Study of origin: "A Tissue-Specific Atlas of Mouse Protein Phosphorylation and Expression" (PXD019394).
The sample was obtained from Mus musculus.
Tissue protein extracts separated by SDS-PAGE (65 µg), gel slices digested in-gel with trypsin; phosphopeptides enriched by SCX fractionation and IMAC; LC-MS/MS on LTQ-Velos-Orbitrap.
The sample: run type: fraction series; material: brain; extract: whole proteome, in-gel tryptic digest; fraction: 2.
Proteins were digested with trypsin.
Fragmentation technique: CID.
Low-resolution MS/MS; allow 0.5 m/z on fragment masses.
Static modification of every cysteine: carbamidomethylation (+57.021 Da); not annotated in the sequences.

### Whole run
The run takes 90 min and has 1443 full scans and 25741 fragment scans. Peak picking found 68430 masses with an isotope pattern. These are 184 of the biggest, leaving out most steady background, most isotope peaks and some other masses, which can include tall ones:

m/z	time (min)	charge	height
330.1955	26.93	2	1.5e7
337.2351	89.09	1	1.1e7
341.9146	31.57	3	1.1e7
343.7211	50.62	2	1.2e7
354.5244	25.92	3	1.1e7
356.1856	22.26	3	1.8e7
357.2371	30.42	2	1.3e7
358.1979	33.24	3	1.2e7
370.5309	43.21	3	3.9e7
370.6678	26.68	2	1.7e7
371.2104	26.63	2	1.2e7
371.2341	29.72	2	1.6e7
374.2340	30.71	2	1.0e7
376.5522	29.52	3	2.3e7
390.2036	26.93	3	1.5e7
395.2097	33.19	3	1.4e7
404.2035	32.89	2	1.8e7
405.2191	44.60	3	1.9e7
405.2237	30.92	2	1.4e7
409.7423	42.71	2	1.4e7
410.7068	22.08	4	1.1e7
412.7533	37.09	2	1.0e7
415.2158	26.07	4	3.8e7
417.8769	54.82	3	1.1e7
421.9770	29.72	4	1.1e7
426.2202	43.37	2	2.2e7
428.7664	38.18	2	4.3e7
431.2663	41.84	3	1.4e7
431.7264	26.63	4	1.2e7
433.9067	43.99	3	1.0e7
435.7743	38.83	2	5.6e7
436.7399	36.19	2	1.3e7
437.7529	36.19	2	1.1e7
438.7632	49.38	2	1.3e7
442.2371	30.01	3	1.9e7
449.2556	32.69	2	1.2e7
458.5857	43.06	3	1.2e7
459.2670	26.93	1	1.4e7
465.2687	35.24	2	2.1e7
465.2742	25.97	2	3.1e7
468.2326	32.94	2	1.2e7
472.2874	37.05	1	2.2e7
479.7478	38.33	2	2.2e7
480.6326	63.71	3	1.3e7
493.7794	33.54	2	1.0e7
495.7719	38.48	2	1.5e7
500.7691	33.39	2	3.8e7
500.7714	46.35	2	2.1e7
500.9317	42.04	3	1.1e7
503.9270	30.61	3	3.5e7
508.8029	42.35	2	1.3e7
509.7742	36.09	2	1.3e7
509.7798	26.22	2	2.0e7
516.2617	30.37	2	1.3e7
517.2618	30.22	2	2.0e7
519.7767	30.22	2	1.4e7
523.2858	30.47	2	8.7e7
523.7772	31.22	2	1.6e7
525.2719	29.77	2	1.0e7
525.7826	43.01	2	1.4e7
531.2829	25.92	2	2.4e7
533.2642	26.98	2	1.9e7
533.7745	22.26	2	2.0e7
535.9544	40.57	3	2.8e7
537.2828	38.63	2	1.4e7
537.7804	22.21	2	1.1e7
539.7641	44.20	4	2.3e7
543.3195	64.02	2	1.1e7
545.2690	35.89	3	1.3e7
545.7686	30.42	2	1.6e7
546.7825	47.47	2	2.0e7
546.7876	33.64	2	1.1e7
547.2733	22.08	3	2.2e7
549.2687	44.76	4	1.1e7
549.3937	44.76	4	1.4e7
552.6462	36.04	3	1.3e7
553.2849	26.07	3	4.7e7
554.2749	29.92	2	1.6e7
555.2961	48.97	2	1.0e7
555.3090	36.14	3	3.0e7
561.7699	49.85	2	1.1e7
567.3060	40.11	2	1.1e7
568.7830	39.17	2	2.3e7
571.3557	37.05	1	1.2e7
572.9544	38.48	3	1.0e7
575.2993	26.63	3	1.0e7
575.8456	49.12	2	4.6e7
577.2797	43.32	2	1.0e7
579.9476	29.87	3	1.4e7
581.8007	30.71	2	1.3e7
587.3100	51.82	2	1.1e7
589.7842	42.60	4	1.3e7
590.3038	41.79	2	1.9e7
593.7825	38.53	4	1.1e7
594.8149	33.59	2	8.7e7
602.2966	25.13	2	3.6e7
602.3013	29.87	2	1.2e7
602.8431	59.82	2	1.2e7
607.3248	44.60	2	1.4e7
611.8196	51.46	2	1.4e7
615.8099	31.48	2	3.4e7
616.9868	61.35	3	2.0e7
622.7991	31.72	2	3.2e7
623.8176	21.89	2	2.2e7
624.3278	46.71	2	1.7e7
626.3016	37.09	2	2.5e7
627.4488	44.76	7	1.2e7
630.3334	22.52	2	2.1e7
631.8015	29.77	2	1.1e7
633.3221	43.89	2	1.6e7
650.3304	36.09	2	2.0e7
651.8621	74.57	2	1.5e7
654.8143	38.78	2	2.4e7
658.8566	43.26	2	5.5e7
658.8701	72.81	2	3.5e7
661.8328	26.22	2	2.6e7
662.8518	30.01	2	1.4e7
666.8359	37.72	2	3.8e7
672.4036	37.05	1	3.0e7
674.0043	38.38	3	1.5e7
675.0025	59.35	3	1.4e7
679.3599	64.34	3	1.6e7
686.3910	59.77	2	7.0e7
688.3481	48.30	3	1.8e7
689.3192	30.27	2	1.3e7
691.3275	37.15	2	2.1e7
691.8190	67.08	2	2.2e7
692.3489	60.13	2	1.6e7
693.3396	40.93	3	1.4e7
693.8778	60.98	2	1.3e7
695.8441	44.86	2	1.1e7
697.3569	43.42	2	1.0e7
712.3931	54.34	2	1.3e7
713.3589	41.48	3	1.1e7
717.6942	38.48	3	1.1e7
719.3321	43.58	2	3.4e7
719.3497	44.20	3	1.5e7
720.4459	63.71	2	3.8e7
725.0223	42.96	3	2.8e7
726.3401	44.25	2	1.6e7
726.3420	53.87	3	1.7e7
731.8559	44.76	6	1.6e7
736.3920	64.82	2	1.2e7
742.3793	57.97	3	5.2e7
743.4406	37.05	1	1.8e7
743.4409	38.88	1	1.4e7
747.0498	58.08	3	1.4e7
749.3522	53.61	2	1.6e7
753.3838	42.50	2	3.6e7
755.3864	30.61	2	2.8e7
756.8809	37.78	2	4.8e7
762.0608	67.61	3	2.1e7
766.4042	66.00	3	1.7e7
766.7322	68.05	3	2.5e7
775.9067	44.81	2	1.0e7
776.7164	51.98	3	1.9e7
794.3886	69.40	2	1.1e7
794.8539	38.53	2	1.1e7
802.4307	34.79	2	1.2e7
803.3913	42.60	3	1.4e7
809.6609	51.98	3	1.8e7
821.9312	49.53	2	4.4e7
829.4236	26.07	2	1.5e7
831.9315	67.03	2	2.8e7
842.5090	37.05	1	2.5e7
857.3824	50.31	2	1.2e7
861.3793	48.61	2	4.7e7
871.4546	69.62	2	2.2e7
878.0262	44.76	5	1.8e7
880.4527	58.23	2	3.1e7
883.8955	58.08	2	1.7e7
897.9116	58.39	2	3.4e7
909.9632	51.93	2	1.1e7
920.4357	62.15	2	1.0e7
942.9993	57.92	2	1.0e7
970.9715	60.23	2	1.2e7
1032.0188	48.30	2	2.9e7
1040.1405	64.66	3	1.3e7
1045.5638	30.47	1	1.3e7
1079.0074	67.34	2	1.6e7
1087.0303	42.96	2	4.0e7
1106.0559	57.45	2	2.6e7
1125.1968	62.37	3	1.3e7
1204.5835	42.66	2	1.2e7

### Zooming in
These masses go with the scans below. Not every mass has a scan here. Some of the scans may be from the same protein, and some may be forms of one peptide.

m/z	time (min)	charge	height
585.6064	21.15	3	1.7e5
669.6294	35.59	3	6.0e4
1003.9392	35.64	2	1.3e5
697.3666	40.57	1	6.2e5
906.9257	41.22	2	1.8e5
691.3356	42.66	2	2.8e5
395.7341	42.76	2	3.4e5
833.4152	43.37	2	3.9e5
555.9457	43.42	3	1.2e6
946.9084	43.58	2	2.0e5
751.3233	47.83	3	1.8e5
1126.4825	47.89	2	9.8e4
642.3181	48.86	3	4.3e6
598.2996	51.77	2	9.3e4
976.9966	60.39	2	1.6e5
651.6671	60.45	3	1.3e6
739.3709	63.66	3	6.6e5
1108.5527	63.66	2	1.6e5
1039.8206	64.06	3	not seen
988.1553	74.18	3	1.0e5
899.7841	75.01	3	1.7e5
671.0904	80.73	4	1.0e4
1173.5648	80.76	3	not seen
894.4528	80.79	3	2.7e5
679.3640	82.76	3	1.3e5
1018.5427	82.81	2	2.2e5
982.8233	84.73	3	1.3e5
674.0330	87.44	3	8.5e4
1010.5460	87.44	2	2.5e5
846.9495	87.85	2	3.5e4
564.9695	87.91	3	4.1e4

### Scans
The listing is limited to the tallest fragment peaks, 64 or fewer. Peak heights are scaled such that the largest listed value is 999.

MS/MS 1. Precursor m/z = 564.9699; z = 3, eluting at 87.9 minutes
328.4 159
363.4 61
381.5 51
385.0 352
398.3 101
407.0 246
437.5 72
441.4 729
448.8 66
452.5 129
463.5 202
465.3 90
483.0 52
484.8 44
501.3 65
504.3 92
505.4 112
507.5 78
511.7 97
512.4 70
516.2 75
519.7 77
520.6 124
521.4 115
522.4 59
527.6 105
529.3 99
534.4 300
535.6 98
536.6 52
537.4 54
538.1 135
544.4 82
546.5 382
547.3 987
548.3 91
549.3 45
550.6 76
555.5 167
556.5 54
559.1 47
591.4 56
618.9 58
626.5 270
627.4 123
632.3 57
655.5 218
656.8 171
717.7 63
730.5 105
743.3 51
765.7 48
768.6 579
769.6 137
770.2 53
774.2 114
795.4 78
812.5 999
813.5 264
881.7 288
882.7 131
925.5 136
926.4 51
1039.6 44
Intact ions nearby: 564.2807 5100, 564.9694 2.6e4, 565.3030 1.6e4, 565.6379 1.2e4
Best candidate: HLLYQLLWNMFSK
Conf.: 99%
Annotated peaks: 328.4 (b(5)^2+), 363.4 (y(3)-H2O), 381.5 (y(3)), 385.0 (b(6)^2+), 407.0 (y(6)^2+), 441.4 (b(7)^2+), 463.5 (y(7)^2+), 512.4 (y(4)), 534.4 (b(8)^2+), 591.4 (b(9)^2+), 626.5 (y(5)), 627.4 (y(5) M+1), 655.5 (b(5)), 730.5 (b(11)^2+), 768.6 (b(6)), 769.6 (b(6) M+1), 774.2 (b(12)^2+), 795.4 (y(6)-NH3), 812.5 (y(6)), 813.5 (y(6) M+1), 881.7 (b(7)), 882.7 (b(7) M+1), 925.5 (y(7)), 926.4 (y(7) M+1)

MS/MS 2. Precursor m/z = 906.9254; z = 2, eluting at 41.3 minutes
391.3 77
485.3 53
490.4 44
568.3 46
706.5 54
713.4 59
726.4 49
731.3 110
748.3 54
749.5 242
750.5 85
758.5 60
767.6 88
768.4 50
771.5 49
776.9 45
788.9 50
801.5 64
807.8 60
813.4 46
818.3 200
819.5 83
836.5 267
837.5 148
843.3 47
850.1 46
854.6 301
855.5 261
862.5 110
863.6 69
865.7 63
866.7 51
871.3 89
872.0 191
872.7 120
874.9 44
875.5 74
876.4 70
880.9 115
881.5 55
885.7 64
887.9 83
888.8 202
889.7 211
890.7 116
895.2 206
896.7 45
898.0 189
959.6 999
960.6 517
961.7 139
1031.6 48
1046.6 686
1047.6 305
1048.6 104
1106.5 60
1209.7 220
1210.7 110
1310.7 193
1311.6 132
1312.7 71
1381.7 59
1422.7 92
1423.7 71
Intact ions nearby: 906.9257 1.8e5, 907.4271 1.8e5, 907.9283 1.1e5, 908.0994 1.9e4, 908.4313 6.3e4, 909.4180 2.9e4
Best candidate: SSSGLATYSPPM[Oxidation]GAVSER
Conf.: 99%
Annotated peaks: 391.3 (y(3)), 485.3 (b(6)-H2O), 490.4 (y(4)), 749.5 (b(8)-H2O), 750.5 (b(8)-H2O M+1), 767.6 (b(8) or y(15)-H2O^2+), 836.5 (b(9)-H2O), 837.5 (b(9)-H2O M+1), 854.6 (b(9)), 862.5 (y(8)), 898.0 (p-H2O^2+), 959.6 (y(9)), 960.6 (y(9) M+1), 1031.6 (b(11)-NH3), 1046.6 (y(10)), 1047.6 (y(10) M+1), 1209.7 (y(11)), 1210.7 (y(11) M+1), 1310.7 (y(12)), 1311.6 (y(12) M+1), 1381.7 (y(13)), 1422.7 (b(15)), 1423.7 (b(15) M+1)

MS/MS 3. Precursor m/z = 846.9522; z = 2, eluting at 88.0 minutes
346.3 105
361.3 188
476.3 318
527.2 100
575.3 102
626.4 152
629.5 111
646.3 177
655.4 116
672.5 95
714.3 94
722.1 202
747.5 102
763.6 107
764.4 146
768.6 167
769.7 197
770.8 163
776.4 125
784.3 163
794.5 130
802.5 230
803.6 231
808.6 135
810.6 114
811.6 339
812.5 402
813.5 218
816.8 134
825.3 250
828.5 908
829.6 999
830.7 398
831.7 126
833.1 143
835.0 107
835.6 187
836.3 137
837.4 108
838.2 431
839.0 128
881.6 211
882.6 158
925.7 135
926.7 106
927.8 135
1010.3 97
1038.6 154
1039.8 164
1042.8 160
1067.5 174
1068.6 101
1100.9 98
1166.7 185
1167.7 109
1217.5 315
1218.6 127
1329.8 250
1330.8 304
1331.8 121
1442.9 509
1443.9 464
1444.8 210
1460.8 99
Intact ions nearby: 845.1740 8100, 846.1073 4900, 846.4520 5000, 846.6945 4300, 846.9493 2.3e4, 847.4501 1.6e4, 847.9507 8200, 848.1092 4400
Same neutral mass as scan 1, at another charge and at about the same time. The peaks in common include that scan's b(5), b(6), b(7), y(5) and y(6).
Best candidate: HLLYQLLWNMFSK
Conf.: 99%
Annotated peaks: 346.3 (b(3)-H2O), 626.4 (y(5)), 655.4 (b(5)), 768.6 (b(6)), 794.5 (y(6)-H2O), 812.5 (y(6)), 813.5 (y(6) M+1), 838.2 (p-H2O^2+), 881.6 (b(7)), 1038.6 (y(8)), 1166.7 (y(9)), 1167.7 (y(9) M+1), 1329.8 (y(10)), 1442.9 (y(11)), 1443.9 (y(11) M+1)

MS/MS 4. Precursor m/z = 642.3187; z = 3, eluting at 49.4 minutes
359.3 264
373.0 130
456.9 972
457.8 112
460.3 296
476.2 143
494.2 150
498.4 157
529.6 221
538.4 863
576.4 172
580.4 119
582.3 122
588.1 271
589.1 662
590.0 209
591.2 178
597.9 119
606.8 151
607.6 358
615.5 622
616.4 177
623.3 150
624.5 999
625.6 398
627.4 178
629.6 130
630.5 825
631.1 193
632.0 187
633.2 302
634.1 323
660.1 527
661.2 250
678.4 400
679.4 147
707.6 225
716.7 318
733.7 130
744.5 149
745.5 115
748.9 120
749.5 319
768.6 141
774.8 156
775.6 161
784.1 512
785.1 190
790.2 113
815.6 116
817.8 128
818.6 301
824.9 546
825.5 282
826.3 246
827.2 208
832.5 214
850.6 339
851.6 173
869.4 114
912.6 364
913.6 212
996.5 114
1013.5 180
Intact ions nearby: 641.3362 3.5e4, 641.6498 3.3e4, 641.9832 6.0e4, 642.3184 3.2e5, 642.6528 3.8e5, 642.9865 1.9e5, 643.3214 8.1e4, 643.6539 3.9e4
Best candidate: GSEGYLAATYPAVGQTSPR
Conf.: 99%
Annotated peaks: 359.3 (y(3)), 373.0 (y(7)^2+), 456.9 (y(9)^2+), 460.3 (y(4)), 476.2 (b(5)-H2O), 494.2 (b(5)), 538.4 (y(10)^2+), 589.1 (y(11)^2+), 624.5 (y(12)^2+), 627.4 (y(6)-H2O), 660.1 (y(13)^2+), 678.4 (b(7)), 679.4 (b(7) M+1), 716.7 (y(14)^2+), 733.7 (b(15)^2+), 744.5 (y(7)), 749.5 (b(8)), 784.1 (b(16)^2+), 815.6 (y(8)), 818.6 (b(17)-H2O^2+), 850.6 (b(9)), 851.6 (b(9) M+1), 912.6 (y(9)), 913.6 (y(9) M+1), 1013.5 (b(10))

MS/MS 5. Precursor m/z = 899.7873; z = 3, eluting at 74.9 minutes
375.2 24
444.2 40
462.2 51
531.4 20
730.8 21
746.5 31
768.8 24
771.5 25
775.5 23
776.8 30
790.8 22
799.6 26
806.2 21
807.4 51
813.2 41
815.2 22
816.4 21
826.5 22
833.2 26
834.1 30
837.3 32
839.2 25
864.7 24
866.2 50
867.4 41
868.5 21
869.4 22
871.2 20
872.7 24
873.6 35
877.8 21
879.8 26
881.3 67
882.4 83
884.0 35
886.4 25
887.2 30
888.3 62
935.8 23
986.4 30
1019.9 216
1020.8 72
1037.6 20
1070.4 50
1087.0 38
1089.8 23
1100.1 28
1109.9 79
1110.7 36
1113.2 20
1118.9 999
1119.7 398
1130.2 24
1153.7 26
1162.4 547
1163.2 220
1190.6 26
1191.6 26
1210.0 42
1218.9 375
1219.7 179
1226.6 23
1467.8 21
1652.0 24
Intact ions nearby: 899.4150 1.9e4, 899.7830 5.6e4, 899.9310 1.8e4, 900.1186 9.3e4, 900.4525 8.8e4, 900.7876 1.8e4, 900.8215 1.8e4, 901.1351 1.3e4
Best candidate: TCLSPTPTLEQHLM[Oxidation]WDDIAILAR
Conf.: 99%
Annotated peaks: 375.2 (b(3)), 462.2 (b(4)), 771.5 (y(7)), 799.6 (y(13)^2+), 869.4 (y(8)-NH3), 886.4 (y(8)), 1019.9 (y(17)^2+), 1118.9 (y(19)^2+), 1162.4 (y(20)^2+), 1218.9 (y(21)^2+), 1226.6 (b(21)^2+)

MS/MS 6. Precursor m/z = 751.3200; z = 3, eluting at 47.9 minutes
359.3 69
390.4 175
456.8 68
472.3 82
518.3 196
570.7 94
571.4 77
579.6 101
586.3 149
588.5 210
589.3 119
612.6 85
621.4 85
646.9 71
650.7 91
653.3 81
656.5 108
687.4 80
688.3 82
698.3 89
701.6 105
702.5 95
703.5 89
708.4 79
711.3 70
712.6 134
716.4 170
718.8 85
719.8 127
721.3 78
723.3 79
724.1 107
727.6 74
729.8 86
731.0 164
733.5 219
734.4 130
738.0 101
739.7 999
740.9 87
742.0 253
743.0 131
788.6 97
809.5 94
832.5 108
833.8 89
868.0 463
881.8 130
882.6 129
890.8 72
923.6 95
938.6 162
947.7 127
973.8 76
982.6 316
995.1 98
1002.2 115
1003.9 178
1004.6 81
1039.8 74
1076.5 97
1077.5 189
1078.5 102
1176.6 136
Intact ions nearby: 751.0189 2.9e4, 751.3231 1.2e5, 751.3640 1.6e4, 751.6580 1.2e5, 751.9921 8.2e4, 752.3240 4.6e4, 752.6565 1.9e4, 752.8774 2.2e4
Best candidate: MNLLNDCSEVEDENAQTGGR
Conf.: 99%
Annotated peaks: 359.3 (b(3)), 390.4 (y(4)), 472.3 (b(4)), 518.3 (y(5)), 586.3 (b(5)), 588.5 (y(11)^2+), 653.3 (b(11)^2+ or y(12)^2+), 687.4 (y(13)-H2O^2+), 832.5 (y(8)), 833.8 (y(15)^2+), 868.0 (b(15)^2+), 890.8 (y(16)^2+), 947.7 (y(17)^2+), 982.6 (b(17)^2+), 1003.9 (y(18)^2+), 1076.5 (y(10)), 1077.5 (b(9)), 1078.5 (b(9) M+1), 1176.6 (b(10))

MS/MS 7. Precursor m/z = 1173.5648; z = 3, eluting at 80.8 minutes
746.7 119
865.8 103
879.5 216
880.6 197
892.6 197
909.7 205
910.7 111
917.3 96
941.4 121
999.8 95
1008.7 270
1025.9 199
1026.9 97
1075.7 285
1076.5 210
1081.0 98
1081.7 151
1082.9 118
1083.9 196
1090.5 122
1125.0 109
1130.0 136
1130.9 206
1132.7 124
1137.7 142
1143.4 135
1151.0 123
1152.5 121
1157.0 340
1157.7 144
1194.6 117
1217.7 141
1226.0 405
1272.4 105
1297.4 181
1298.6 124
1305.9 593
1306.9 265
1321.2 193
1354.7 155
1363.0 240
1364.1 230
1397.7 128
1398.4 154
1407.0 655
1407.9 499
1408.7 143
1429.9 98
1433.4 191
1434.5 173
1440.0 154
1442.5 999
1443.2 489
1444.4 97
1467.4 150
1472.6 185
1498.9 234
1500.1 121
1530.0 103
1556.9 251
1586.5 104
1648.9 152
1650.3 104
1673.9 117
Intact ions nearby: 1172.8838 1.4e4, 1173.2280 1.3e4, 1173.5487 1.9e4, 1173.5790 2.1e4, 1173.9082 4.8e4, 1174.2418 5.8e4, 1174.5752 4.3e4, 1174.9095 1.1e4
Best candidate: FFLDIASDCPTSDAVNHSLSFISDGNVLALHR
Conf.: 90%
Annotated peaks: 879.5 (y(8)), 999.8 (y(28)^3+), 1025.9 (y(19)^2+), 1081.7 (y(10)), 1082.9 (y(10) M+1), 1194.6 (y(11)), 1226.0 (y(23)^2+), 1305.9 (y(24)^2+), 1354.7 (b(12)), 1363.0 (y(25)^2+), 1407.0 (y(26)^2+), 1442.5 (y(27)^2+), 1498.9 (y(28)^2+)

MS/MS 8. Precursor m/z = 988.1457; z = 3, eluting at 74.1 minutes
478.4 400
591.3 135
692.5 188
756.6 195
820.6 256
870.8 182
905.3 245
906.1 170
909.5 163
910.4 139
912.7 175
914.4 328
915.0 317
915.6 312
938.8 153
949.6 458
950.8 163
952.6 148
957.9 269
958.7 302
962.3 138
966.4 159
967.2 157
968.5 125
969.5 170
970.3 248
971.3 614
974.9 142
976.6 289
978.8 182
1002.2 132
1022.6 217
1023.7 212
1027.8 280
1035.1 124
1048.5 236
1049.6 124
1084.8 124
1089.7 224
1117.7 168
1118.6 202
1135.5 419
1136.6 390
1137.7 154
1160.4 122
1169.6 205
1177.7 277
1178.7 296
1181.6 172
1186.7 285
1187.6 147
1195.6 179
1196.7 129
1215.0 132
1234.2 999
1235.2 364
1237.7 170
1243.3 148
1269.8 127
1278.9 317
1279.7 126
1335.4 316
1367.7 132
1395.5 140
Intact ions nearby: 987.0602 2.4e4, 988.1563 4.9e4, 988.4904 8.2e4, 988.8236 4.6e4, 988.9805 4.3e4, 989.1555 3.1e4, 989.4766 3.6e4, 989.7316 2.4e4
Best candidate: FFDSQGQVLLSDSNTQFVEQTIAIM[Oxidation]K
Conf.: 90%
Annotated peaks: 478.4 (y(4)), 591.3 (y(5)), 692.5 (y(6)), 820.6 (y(7)), 909.5 (b(8)), 914.4 (y(16)^2+), 949.6 (y(8)), 950.8 (y(8) M+1), 971.3 (y(17)^2+), 1022.6 (b(9)), 1027.8 (y(18)^2+), 1048.5 (y(9)), 1049.6 (y(9) M+1), 1118.6 (b(10)-NH3), 1169.6 (y(21)^2+), 1177.7 (y(10)-H2O or b(21)-H2O^2+), 1178.7 (y(10)-NH3), 1186.7 (b(21)^2+), 1195.6 (y(10)), 1196.7 (y(10) M+1), 1243.3 (b(22)^2+), 1269.8 (b(23)-H2O^2+), 1278.9 (b(23)^2+), 1335.4 (b(24)^2+)

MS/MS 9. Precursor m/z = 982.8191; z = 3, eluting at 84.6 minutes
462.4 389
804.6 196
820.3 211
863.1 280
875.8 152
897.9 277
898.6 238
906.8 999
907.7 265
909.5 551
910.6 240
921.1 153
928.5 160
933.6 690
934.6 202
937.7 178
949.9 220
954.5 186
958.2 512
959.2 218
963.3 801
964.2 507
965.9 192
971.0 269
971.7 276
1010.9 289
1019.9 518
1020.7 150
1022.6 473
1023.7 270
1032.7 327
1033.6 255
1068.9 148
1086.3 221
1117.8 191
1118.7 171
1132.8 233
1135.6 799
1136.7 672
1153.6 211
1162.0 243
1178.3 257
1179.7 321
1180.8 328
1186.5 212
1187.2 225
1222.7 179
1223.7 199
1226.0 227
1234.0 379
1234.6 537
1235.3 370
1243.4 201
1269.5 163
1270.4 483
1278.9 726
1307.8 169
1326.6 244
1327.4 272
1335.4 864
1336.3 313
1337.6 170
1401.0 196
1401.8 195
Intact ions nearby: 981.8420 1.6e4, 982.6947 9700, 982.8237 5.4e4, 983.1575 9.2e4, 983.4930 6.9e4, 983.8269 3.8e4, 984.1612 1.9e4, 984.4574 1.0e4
Compared with scan 8, this peptide measures about 15.98 Da lighter. Recurring here: that scan's b(8), b(9), b(21)^2+, b(22)^2+, b(23)^2+ and b(24)^2+. Moved by the same mass: scan 8's y(4) to 462.4, y(7) to 804.6, y(8) to 933.6, y(9) to 1032.7, y(10) to 1179.7.
Best candidate: FFDSQGQVLLSDSNTQFVEQTIAIMK
Conf.: 99%
Annotated peaks: 462.4 (y(4)), 804.6 (y(7)), 820.3 (b(15)^2+), 863.1 (y(15)^2+), 906.8 (y(16)^2+), 909.5 (b(8)), 910.6 (b(8) M+1), 933.6 (y(8)), 934.6 (y(8) M+1), 958.2 (b(17)^2+), 963.3 (y(17)^2+), 1019.9 (y(18)^2+), 1022.6 (b(9)), 1023.7 (b(9) M+1), 1032.7 (y(9)), 1033.6 (y(9) M+1), 1135.6 (b(10)), 1136.7 (b(10) M+1), 1162.0 (y(21)^2+), 1179.7 (y(10)), 1186.5 (b(21)^2+), 1222.7 (b(11)), 1226.0 (y(22)^2+), 1243.4 (b(22)^2+), 1269.5 (y(23)^2+), 1278.9 (b(23)^2+), 1307.8 (y(11)), 1335.4 (b(24)^2+), 1337.6 (b(12)), 1401.0 (b(25)^2+)

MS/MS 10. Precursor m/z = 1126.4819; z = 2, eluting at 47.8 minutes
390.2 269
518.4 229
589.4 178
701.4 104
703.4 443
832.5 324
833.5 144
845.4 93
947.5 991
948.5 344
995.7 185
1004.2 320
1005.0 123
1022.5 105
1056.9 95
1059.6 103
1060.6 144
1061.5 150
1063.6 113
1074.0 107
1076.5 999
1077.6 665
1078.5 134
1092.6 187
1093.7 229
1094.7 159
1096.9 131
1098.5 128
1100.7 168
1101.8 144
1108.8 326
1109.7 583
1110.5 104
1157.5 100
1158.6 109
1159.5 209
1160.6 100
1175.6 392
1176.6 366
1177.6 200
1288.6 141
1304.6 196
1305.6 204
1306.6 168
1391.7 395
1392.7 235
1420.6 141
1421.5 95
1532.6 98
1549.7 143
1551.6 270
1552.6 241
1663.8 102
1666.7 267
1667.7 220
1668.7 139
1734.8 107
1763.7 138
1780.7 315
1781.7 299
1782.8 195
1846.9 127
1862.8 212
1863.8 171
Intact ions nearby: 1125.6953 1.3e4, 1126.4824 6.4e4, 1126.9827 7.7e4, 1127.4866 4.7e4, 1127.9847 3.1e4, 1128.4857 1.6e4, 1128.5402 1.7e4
The same neutral mass as scan 6, at another charge and at about the same time. Shared peaks include that scan's y(4), y(5), y(8), y(10) and y(18)^2+.
Best candidate: MNLLNDCSEVEDENAQTGGR
Conf.: 99%
Annotated peaks: 390.2 (y(4)), 518.4 (y(5)), 589.4 (y(6)), 701.4 (b(6)), 703.4 (y(7)), 832.5 (y(8)), 833.5 (y(8) M+1), 947.5 (y(9)), 1004.2 (y(18)^2+), 1059.6 (b(9)-H2O or y(10)-NH3), 1076.5 (y(10)), 1158.6 (b(10)-H2O or y(11)-NH3), 1159.5 (b(10)-NH3), 1160.6 (b(10)-NH3 M+1), 1175.6 (y(11)), 1288.6 (b(11)-NH3), 1304.6 (y(12)), 1305.6 (b(11)), 1306.6 (b(11) M+1), 1391.7 (y(13)), 1392.7 (y(13) M+1), 1420.6 (b(12)), 1421.5 (b(12) M+1), 1532.6 (b(13)-NH3), 1549.7 (b(13)), 1551.6 (y(14)), 1552.6 (y(14) M+1), 1663.8 (b(14)), 1666.7 (y(15)), 1667.7 (y(15) M+1), 1734.8 (b(15)), 1763.7 (y(16)-NH3), 1780.7 (y(16)), 1781.7 (y(16) M+1), 1862.8 (b(16)), 1863.8 (b(16) M+1)

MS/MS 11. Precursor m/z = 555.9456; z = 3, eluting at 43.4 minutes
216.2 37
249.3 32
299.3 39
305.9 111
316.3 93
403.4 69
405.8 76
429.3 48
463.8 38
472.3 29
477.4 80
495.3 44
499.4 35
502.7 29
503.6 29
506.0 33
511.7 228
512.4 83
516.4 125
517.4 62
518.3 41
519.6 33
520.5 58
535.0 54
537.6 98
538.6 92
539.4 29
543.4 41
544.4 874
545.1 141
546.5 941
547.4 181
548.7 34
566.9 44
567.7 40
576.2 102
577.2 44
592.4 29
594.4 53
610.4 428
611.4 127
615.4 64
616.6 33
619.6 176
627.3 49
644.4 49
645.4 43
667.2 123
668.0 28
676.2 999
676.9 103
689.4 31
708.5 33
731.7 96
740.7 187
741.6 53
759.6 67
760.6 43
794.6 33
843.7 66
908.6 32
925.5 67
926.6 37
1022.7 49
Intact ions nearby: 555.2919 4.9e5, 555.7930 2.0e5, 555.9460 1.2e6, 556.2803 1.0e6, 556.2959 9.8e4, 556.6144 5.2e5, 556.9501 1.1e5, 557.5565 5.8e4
Best candidate: WELSQPDSIPQHTK
Conf.: 99%
Annotated peaks: 305.9 (y(5)^2+), 316.3 (b(2)), 405.8 (y(7)^2+), 429.3 (b(3)), 472.3 (b(8)^2+), 511.7 (y(9)^2+), 516.4 (b(4)), 576.2 (y(10)^2+), 592.4 (y(5)-H2O), 610.4 (y(5)), 611.4 (y(5) M+1), 619.6 (y(11)^2+), 627.3 (b(5)-NH3), 644.4 (b(5)), 667.2 (y(12)-H2O^2+), 676.2 (y(12)^2+), 731.7 (y(13)-H2O^2+), 740.7 (y(13)^2+), 1022.7 (y(9))

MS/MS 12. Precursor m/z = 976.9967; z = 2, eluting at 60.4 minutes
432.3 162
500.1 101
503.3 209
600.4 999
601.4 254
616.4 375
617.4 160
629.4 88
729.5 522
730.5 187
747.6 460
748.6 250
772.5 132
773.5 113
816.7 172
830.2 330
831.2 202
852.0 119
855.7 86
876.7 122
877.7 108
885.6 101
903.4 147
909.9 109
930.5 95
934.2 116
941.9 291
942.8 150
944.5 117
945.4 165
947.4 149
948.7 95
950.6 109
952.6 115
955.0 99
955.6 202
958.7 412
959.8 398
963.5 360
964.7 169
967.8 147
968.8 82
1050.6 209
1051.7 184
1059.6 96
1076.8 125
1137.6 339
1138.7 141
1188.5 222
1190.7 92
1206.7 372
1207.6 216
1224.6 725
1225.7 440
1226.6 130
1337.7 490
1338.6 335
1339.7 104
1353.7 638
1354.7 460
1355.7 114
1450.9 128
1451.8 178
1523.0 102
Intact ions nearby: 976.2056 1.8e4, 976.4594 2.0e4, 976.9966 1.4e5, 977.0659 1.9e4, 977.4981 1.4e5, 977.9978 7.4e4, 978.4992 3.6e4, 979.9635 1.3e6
Best candidate: FFHAIISSSSEFPSQLR
Conf.: 99%
Annotated peaks: 432.3 (b(3)), 503.3 (b(4) or y(4)), 600.4 (y(5)), 601.4 (y(5) M+1), 616.4 (b(5)), 617.4 (b(5) M+1), 729.5 (b(6)), 730.5 (b(6) M+1), 747.6 (y(6)), 748.6 (y(6) M+1), 830.2 (y(15)^2+), 885.6 (b(8)-H2O), 903.4 (b(8) or y(16)^2+), 963.5 (y(8)), 964.7 (y(8) M+1), 1050.6 (y(9)), 1059.6 (b(10)-H2O), 1137.6 (y(10)), 1138.7 (y(10) M+1), 1206.7 (b(11)), 1224.6 (y(11)), 1225.7 (y(11) M+1), 1337.7 (y(12)), 1338.6 (y(12) M+1), 1353.7 (b(12)), 1354.7 (b(12) M+1), 1450.9 (y(13))

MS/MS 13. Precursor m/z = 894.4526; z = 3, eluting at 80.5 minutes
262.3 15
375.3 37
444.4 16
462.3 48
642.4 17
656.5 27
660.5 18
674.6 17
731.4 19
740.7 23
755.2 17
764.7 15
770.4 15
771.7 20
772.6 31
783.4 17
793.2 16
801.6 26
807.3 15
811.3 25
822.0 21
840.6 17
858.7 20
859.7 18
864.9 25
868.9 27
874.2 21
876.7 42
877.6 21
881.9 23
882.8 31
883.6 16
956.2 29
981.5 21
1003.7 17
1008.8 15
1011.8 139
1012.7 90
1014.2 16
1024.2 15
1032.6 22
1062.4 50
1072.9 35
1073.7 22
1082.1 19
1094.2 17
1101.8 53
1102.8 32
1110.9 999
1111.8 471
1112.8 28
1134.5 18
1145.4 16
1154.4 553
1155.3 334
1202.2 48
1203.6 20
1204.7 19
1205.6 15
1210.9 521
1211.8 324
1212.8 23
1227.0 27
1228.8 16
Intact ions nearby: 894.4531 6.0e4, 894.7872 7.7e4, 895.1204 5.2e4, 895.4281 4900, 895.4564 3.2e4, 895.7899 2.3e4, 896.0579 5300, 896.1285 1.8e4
Compared with scan 5, the neutral mass is about 16.00 Da lighter. Recurring here: that scan's b(3), b(4) and y(7). Shifted by that mass, divided by the ion's charge: that scan's y(17)^2+ to 1011.8, y(19)^2+ to 1110.9, y(20)^2+ to 1154.4, y(21)^2+ to 1210.9.
Best candidate: TCLSPTPTLEQHLMWDDIAILAR
Conf.: 99%
Annotated peaks: 375.3 (b(3)), 462.3 (b(4)), 656.5 (y(6)), 771.7 (y(7)), 956.2 (b(16)^2+), 1011.8 (y(17)^2+), 1062.4 (y(18)^2+), 1072.9 (y(9)), 1073.7 (y(9) M+1), 1101.8 (y(19)-H2O^2+), 1110.9 (y(19)^2+), 1154.4 (y(20)^2+), 1210.9 (y(21)^2+)

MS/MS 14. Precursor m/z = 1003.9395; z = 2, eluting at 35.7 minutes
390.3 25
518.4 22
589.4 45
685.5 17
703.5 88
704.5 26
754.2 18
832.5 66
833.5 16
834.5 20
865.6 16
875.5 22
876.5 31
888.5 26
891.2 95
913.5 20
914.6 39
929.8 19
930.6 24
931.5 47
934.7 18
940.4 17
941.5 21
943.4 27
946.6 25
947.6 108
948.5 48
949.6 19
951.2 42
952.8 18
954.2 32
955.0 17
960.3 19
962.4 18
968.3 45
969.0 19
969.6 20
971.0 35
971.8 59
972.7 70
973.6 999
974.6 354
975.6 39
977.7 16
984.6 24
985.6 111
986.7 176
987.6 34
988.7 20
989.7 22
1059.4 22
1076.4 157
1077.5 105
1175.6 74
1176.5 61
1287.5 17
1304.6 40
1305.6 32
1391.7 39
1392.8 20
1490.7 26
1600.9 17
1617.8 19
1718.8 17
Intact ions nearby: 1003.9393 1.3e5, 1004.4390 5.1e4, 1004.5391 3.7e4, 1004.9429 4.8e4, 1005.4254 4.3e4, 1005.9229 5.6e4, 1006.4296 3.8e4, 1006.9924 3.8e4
Against scan 6, this peptide measures about 245.07 Da lighter. The peaks in common include that scan's y(4), y(5), y(10) and y(16)^2+. Moved by the same mass: that scan's b(10) to 931.5 (b(8) here).
Best candidate: LLNDCSEVEDENAQTGGR
Conf.: 99%
Annotated peaks: 390.3 (y(4)), 518.4 (y(5)), 589.4 (y(6)), 703.5 (y(7) or b(6)), 891.2 (y(16)^2+), 913.5 (b(8)-H2O), 914.6 (b(8)-NH3), 930.6 (y(9)-NH3), 931.5 (b(8)), 947.6 (y(9)), 948.5 (y(9) M+1), 1059.4 (y(10)-NH3), 1076.4 (y(10)), 1077.5 (y(10) M+1), 1391.7 (y(13)), 1392.8 (y(13) M+1), 1617.8 (b(14)), 1718.8 (b(15))

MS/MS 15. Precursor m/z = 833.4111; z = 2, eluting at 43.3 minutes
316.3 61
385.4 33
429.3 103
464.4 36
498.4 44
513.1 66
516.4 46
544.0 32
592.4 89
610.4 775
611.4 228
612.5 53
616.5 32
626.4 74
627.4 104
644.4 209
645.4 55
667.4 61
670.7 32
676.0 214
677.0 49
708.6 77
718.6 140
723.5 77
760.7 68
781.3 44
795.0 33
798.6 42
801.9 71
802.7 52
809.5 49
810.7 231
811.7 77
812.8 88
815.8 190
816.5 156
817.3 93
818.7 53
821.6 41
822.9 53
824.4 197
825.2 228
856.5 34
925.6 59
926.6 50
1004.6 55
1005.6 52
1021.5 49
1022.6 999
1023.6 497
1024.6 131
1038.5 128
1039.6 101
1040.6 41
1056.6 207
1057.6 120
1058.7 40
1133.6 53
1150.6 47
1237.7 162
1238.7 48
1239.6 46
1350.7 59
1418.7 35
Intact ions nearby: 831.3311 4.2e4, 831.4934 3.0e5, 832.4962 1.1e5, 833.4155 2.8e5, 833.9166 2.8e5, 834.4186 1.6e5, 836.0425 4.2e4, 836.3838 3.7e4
The same neutral mass as scan 11, at another charge and at about the same time. Shared peaks include scan 11's b(2), b(3), b(4), b(5), y(5), y(9) and y(12)^2+.
Best candidate: WELSQPDSIPQHTK
Conf.: 99%
Annotated peaks: 316.3 (b(2)), 385.4 (y(3)), 429.3 (b(3)), 498.4 (b(4)-H2O), 516.4 (b(4)), 592.4 (y(5)-H2O), 610.4 (y(5)), 611.4 (y(5) M+1), 616.5 (a(5)), 626.4 (b(5)-H2O), 627.4 (b(5)-NH3), 644.4 (b(5)), 645.4 (b(5) M+1), 676.0 (y(12)^2+), 810.7 (y(7)), 811.7 (y(7) M+1), 824.4 (p-H2O^2+), 856.5 (b(7)), 1004.6 (y(9)-H2O), 1022.6 (y(9)), 1023.6 (y(9) M+1), 1038.5 (b(9)-H2O), 1056.6 (b(9)), 1057.6 (b(9) M+1), 1133.6 (y(10)-NH3), 1150.6 (y(10)), 1237.7 (y(11)), 1238.7 (y(11) M+1), 1350.7 (y(12)), 1418.7 (b(12))

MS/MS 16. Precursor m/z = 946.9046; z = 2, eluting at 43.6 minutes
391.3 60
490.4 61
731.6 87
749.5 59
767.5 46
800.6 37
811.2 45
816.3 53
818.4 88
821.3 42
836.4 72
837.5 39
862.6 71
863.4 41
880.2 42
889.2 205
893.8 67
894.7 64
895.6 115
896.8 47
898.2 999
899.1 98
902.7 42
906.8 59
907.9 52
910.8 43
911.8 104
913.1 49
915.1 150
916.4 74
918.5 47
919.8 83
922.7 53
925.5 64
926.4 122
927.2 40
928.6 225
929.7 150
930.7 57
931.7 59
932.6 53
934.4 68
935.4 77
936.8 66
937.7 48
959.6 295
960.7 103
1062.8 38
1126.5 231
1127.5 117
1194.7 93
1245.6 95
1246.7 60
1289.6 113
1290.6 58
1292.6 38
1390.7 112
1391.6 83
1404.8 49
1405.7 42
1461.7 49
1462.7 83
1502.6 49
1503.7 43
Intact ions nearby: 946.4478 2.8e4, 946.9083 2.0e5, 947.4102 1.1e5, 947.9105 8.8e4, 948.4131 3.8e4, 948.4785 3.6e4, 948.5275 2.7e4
Compared with scan 2, the neutral mass is about 79.96 Da heavier. The peaks in common include scan 2's y(3), y(4), y(8) and y(9). Moved by the same mass: that scan's b(9) to 934.4, b(15) to 1502.6, y(10) to 1126.5, y(11) to 1289.6, y(12) to 1390.7.
Best candidate: SSSGLATYS[Phospho]PPM[Oxidation]GAVSER
Conf.: 99%
Annotated peaks: 391.3 (y(3)), 490.4 (y(4)), 731.6 (y(13)^2+), 749.5 (b(8)-H2O), 767.5 (b(8)), 836.4 (b(9)-H3PO4), 837.5 (b(9)-H3PO4 M+1), 862.6 (y(8)), 863.4 (y(8) M+1), 898.2 (p-H3PO4^2+), 934.4 (b(9)), 959.6 (y(9)), 960.7 (y(9) M+1), 1126.5 (y(10)), 1127.5 (y(10) M+1), 1289.6 (y(11)), 1290.6 (y(11) M+1), 1292.6 (y(12)-H3PO4), 1390.7 (y(12)), 1391.6 (y(12) M+1), 1404.8 (b(15)-H3PO4), 1405.7 (b(15)-H3PO4 M+1), 1461.7 (y(13)), 1502.6 (b(15)), 1503.7 (b(15) M+1)

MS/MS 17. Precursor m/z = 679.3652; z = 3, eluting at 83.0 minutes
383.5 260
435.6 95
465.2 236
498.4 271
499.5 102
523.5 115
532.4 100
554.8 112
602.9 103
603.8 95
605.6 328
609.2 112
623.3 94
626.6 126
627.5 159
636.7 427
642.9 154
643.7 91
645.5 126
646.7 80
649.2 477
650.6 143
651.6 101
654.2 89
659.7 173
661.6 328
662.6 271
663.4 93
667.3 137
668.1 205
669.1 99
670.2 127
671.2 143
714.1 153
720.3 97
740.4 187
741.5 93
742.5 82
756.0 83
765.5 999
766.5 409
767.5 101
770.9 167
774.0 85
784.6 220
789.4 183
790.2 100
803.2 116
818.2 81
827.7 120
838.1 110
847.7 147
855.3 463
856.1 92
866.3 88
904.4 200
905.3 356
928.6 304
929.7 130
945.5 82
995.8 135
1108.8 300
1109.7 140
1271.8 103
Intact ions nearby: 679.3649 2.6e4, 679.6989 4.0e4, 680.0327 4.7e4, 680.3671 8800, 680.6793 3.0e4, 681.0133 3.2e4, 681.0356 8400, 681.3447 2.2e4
Best candidate: DLVGLELSPALYPM[Oxidation]LFNK
Conf.: 99%
Annotated peaks: 383.5 (y(6)^2+), 498.4 (b(5) or b(10)^2+), 554.8 (b(11)^2+), 605.6 (y(10)^2+), 627.5 (b(6)), 636.7 (b(12)^2+), 649.2 (y(11)^2+), 740.4 (b(7)), 741.5 (b(7) M+1), 765.5 (y(6)), 766.5 (y(6) M+1), 827.7 (b(8)), 855.3 (y(15)^2+), 928.6 (y(7)), 929.7 (y(7) M+1), 995.8 (b(10)), 1108.8 (b(11)), 1109.7 (b(11) M+1), 1271.8 (b(12))

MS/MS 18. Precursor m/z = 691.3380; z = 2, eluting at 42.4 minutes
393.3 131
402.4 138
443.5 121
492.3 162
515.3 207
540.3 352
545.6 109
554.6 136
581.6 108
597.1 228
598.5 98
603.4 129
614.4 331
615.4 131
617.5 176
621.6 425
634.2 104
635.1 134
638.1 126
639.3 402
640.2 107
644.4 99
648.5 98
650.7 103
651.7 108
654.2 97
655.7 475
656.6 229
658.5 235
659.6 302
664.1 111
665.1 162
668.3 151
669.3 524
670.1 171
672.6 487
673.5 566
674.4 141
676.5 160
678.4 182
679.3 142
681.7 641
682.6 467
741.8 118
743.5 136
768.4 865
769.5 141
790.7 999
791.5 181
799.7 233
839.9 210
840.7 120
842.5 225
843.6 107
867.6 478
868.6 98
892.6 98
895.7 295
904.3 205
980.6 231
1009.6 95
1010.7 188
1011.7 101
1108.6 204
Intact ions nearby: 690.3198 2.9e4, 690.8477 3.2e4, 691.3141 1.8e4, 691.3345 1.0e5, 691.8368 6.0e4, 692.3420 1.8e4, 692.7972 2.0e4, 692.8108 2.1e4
Best candidate: LCQLVEVM[Oxidation]M[Oxidation]AR
Conf.: 99%
Annotated peaks: 393.3 (y(3)), 402.4 (b(3)), 515.3 (b(4)), 540.3 (y(4)), 614.4 (b(5)), 615.4 (b(5) M+1), 635.1 (y(10)^2+), 639.3 (y(5)), 640.2 (y(5) M+1), 743.5 (b(6)), 768.4 (y(6)), 769.5 (y(6) M+1), 842.5 (b(7)), 843.6 (b(7) M+1), 867.6 (y(7)), 868.6 (y(7) M+1), 980.6 (y(8)), 1108.6 (y(9))

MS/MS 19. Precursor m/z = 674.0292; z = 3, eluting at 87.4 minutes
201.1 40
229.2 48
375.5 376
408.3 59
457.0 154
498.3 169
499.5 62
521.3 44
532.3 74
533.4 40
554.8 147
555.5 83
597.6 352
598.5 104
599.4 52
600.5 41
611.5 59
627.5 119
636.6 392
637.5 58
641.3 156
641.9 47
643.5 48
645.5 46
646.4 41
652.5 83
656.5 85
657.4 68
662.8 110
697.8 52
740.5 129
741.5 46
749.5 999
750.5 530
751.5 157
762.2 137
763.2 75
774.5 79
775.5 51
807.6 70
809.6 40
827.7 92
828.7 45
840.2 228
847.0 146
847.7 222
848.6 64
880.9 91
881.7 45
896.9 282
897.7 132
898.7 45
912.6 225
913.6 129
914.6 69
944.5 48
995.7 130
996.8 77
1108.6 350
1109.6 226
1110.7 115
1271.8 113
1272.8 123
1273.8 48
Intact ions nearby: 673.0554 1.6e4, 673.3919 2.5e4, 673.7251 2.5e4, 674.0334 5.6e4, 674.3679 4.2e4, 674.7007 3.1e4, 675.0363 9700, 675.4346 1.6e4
Relative to scan 17, the neutral mass is about 16.01 Da lighter. Shared peaks include scan 17's b(6), b(7), b(8), b(10), b(11), b(11)^2+, b(12) and b(12)^2+. Shifted by that mass, divided by the ion's charge: scan 17's y(6) to 749.5, y(6)^2+ to 375.5, y(7) to 912.6, y(10)^2+ to 597.6, y(11)^2+ to 641.3.
Best candidate: DLVGLELSPALYPMLFNK
Conf.: 99%
Annotated peaks: 201.1 (a(2)), 229.2 (b(2)), 375.5 (y(6)^2+), 408.3 (y(3)), 457.0 (y(7)^2+), 498.3 (b(5) or b(10)^2+), 521.3 (y(4)), 554.8 (b(11)^2+), 597.6 (y(10)^2+), 627.5 (b(6)), 636.6 (b(12)^2+), 641.3 (y(11)^2+), 652.5 (y(5)), 697.8 (y(12)^2+), 740.5 (b(7)), 749.5 (y(6)), 762.2 (y(13)^2+), 827.7 (b(8)), 828.7 (b(8) M+1), 847.0 (y(15)^2+), 880.9 (b(16)^2+), 896.9 (y(16)^2+), 912.6 (y(7)), 913.6 (y(7) M+1), 995.7 (b(10)), 996.8 (b(10) M+1), 1108.6 (b(11)), 1109.6 (b(11) M+1), 1271.8 (b(12))

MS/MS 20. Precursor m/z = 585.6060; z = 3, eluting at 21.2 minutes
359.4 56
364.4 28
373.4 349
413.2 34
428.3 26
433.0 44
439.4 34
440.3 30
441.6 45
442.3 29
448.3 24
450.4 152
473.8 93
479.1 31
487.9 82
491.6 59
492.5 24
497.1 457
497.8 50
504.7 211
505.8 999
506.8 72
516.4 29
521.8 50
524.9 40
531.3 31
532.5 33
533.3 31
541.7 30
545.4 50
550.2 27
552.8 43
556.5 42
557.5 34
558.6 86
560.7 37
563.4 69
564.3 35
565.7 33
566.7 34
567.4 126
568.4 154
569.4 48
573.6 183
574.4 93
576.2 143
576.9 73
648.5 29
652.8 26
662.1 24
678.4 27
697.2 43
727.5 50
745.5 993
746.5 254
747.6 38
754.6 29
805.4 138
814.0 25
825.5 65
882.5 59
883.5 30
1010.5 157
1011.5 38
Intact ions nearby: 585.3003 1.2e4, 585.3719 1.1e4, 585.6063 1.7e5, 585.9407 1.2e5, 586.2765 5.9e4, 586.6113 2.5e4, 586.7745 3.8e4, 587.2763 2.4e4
Best candidate: KSM[Oxidation]SLDM[Oxidation]GQPSQANTK
Conf.: 99%
Annotated peaks: 373.4 (y(7)^2+), 450.4 (b(4)), 497.1 (b(9)-H2O^2+), 505.8 (b(9)^2+), 563.4 (b(5)), 648.5 (y(6)), 678.4 (b(6)), 745.5 (y(7)), 746.5 (y(7) M+1), 814.0 (y(15)^2+), 825.5 (b(7)), 882.5 (b(8)), 883.5 (b(8) M+1), 1010.5 (b(9)), 1011.5 (b(9) M+1)

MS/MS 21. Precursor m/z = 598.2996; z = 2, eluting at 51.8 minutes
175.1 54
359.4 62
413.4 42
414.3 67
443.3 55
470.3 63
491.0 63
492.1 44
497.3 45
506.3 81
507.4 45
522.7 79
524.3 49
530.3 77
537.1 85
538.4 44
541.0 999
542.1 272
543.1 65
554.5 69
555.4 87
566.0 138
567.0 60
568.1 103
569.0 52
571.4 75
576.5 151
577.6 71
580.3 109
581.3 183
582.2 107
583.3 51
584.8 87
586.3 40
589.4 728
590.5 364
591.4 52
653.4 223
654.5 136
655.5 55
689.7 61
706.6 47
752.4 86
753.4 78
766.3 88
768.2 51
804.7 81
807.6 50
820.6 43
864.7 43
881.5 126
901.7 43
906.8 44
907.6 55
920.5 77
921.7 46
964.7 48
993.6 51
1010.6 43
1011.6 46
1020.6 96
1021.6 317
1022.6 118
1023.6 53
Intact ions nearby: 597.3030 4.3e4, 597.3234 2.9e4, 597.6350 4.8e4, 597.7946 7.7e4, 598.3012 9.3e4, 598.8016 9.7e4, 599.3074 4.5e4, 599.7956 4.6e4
Best candidate: SPEEVFM[Oxidation]AIR as its M+1 isotope
Conf.: 99%
Annotated peaks: 175.1 (y(1)), 359.4 (y(3)), 443.3 (b(4)), 506.3 (y(4)), 524.3 (b(5)-H2O), 554.5 (y(9)^2+), 653.4 (y(5)), 752.4 (y(6)), 881.5 (y(7)), 907.6 (b(8)), 1010.6 (y(8)), 1020.6 (b(9))

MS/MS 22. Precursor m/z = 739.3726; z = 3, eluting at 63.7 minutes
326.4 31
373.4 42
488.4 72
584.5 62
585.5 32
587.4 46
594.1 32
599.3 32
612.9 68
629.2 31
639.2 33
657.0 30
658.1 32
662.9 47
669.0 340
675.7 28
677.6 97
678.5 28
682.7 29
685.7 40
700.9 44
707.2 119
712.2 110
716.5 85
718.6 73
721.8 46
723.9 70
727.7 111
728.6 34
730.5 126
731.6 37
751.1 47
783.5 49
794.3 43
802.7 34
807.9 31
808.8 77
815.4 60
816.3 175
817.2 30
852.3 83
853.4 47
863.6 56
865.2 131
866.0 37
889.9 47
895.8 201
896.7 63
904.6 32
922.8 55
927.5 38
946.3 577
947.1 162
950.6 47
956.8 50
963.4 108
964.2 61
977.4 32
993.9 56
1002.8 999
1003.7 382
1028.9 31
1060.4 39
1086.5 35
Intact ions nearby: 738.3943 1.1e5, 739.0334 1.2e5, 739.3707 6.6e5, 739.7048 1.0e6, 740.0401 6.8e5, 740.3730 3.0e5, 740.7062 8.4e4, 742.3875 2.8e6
Best candidate: VIITSSDWQHVSFEVDPTR
Conf.: 99%
Annotated peaks: 326.4 (b(3)), 373.4 (y(3)), 488.4 (y(4)), 587.4 (y(5)), 594.1 (y(10)^2+), 658.1 (y(11)^2+), 669.0 (y(17)^3+), 677.6 (b(12)^2+), 716.5 (y(6) or b(7)), 852.3 (y(14)^2+), 863.6 (y(7)), 865.2 (b(15)^2+), 895.8 (y(15)^2+), 946.3 (y(16)^2+), 950.6 (y(8)), 1002.8 (y(17)^2+)

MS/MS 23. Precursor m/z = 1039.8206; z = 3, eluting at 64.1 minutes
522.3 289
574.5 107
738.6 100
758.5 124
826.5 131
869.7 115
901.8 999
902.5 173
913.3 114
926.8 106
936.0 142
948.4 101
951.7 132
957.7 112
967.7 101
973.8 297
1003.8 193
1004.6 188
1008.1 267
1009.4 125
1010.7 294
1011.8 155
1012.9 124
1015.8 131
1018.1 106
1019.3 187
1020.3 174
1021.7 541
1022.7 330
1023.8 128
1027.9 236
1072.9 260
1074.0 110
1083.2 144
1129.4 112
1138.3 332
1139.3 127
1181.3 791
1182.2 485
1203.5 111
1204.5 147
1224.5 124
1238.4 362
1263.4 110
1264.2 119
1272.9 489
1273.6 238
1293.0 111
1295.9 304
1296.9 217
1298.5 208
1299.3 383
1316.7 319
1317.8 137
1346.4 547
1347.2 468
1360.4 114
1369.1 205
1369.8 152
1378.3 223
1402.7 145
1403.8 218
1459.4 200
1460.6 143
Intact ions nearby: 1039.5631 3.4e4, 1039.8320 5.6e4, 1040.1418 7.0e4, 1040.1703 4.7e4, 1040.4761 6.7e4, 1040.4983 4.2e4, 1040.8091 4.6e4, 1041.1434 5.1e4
Best candidate: SLLLTDISMENVPM[Oxidation]DTYPIHHGDPSYR
Conf.: 90%
Annotated peaks: 522.3 (y(4)), 901.8 (y(15)^2+), 1008.1 (y(17)^2+), 1019.3 (b(18)^2+), 1072.9 (y(18)^2+), 1138.3 (y(19)^2+), 1181.3 (y(20)^2+), 1238.4 (y(21)^2+), 1295.9 (y(22)^2+), 1298.5 (b(23)^2+ or b(12)-H2O), 1316.7 (b(12)), 1317.8 (b(12) M+1), 1346.4 (y(23)^2+), 1402.7 (y(24)^2+), 1459.4 (y(25)^2+)

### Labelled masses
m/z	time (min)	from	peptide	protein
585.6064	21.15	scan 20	KSM[Oxidation]SLDM[Oxidation]GQPSQANTK	Nf1
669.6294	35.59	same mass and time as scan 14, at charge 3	LLNDCSEVEDENAQTGGR	Nf1
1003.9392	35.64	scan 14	LLNDCSEVEDENAQTGGR	Nf1
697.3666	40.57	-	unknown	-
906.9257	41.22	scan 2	SSSGLATYSPPM[Oxidation]GAVSER	Nf1
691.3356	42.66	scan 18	LCQLVEVM[Oxidation]M[Oxidation]AR	Nf1
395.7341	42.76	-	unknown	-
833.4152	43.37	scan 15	WELSQPDSIPQHTK	Nf1
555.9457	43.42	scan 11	WELSQPDSIPQHTK	Nf1
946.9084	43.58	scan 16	SSSGLATYS[Phospho]PPM[Oxidation]GAVSER	Nf1
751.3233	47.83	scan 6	MNLLNDCSEVEDENAQTGGR	Nf1
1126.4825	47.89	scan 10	MNLLNDCSEVEDENAQTGGR	Nf1
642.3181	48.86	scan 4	GSEGYLAATYPAVGQTSPR	Nf1
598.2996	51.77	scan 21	SPEEVFM[Oxidation]AIR as its M+1 isotope	Nf1
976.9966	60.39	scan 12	FFHAIISSSSEFPSQLR	Nf1
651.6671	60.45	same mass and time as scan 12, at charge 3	FFHAIISSSSEFPSQLR	Nf1
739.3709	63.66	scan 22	VIITSSDWQHVSFEVDPTR	Nf1
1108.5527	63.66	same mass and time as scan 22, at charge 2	VIITSSDWQHVSFEVDPTR	Nf1
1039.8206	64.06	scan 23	SLLLTDISMENVPM[Oxidation]DTYPIHHGDPSYR	Nf1
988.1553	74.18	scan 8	FFDSQGQVLLSDSNTQFVEQTIAIM[Oxidation]K	Nf1
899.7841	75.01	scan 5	TCLSPTPTLEQHLM[Oxidation]WDDIAILAR	Nf1
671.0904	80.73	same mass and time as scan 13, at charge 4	TCLSPTPTLEQHLMWDDIAILAR	Nf1
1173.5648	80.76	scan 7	FFLDIASDCPTSDAVNHSLSFISDGNVLALHR	Nf1
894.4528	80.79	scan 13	TCLSPTPTLEQHLMWDDIAILAR	Nf1
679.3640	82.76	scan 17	DLVGLELSPALYPM[Oxidation]LFNK	Nf1
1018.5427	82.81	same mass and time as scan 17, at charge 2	DLVGLELSPALYPM[Oxidation]LFNK	Nf1
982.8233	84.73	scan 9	FFDSQGQVLLSDSNTQFVEQTIAIMK	Nf1
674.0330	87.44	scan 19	DLVGLELSPALYPMLFNK	Nf1
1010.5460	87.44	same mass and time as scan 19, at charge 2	DLVGLELSPALYPMLFNK	Nf1
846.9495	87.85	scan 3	HLLYQLLWNMFSK	Nf1
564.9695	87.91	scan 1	HLLYQLLWNMFSK	Nf1

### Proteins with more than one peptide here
- Scans 1, 2, 3, 4, 5, 6, 7, 8, 9, 10, 11, 12, 13, 14, 15, 16, 17, 18, 19, 20, 21, 22 and 23: 16 peptides of Neurofibromin (Nf1, Q04690). These scans cover residues 858-875, 921-938, 946-971, 1017-1027, 1113-1132, 1253-1265, 1309-1327, 1348-1364, 1480-1511, 1833-1846, 2063-2085, 2357-2366, 2462-2488, 2501-2519 and 2522-2537 of its 2841 residues.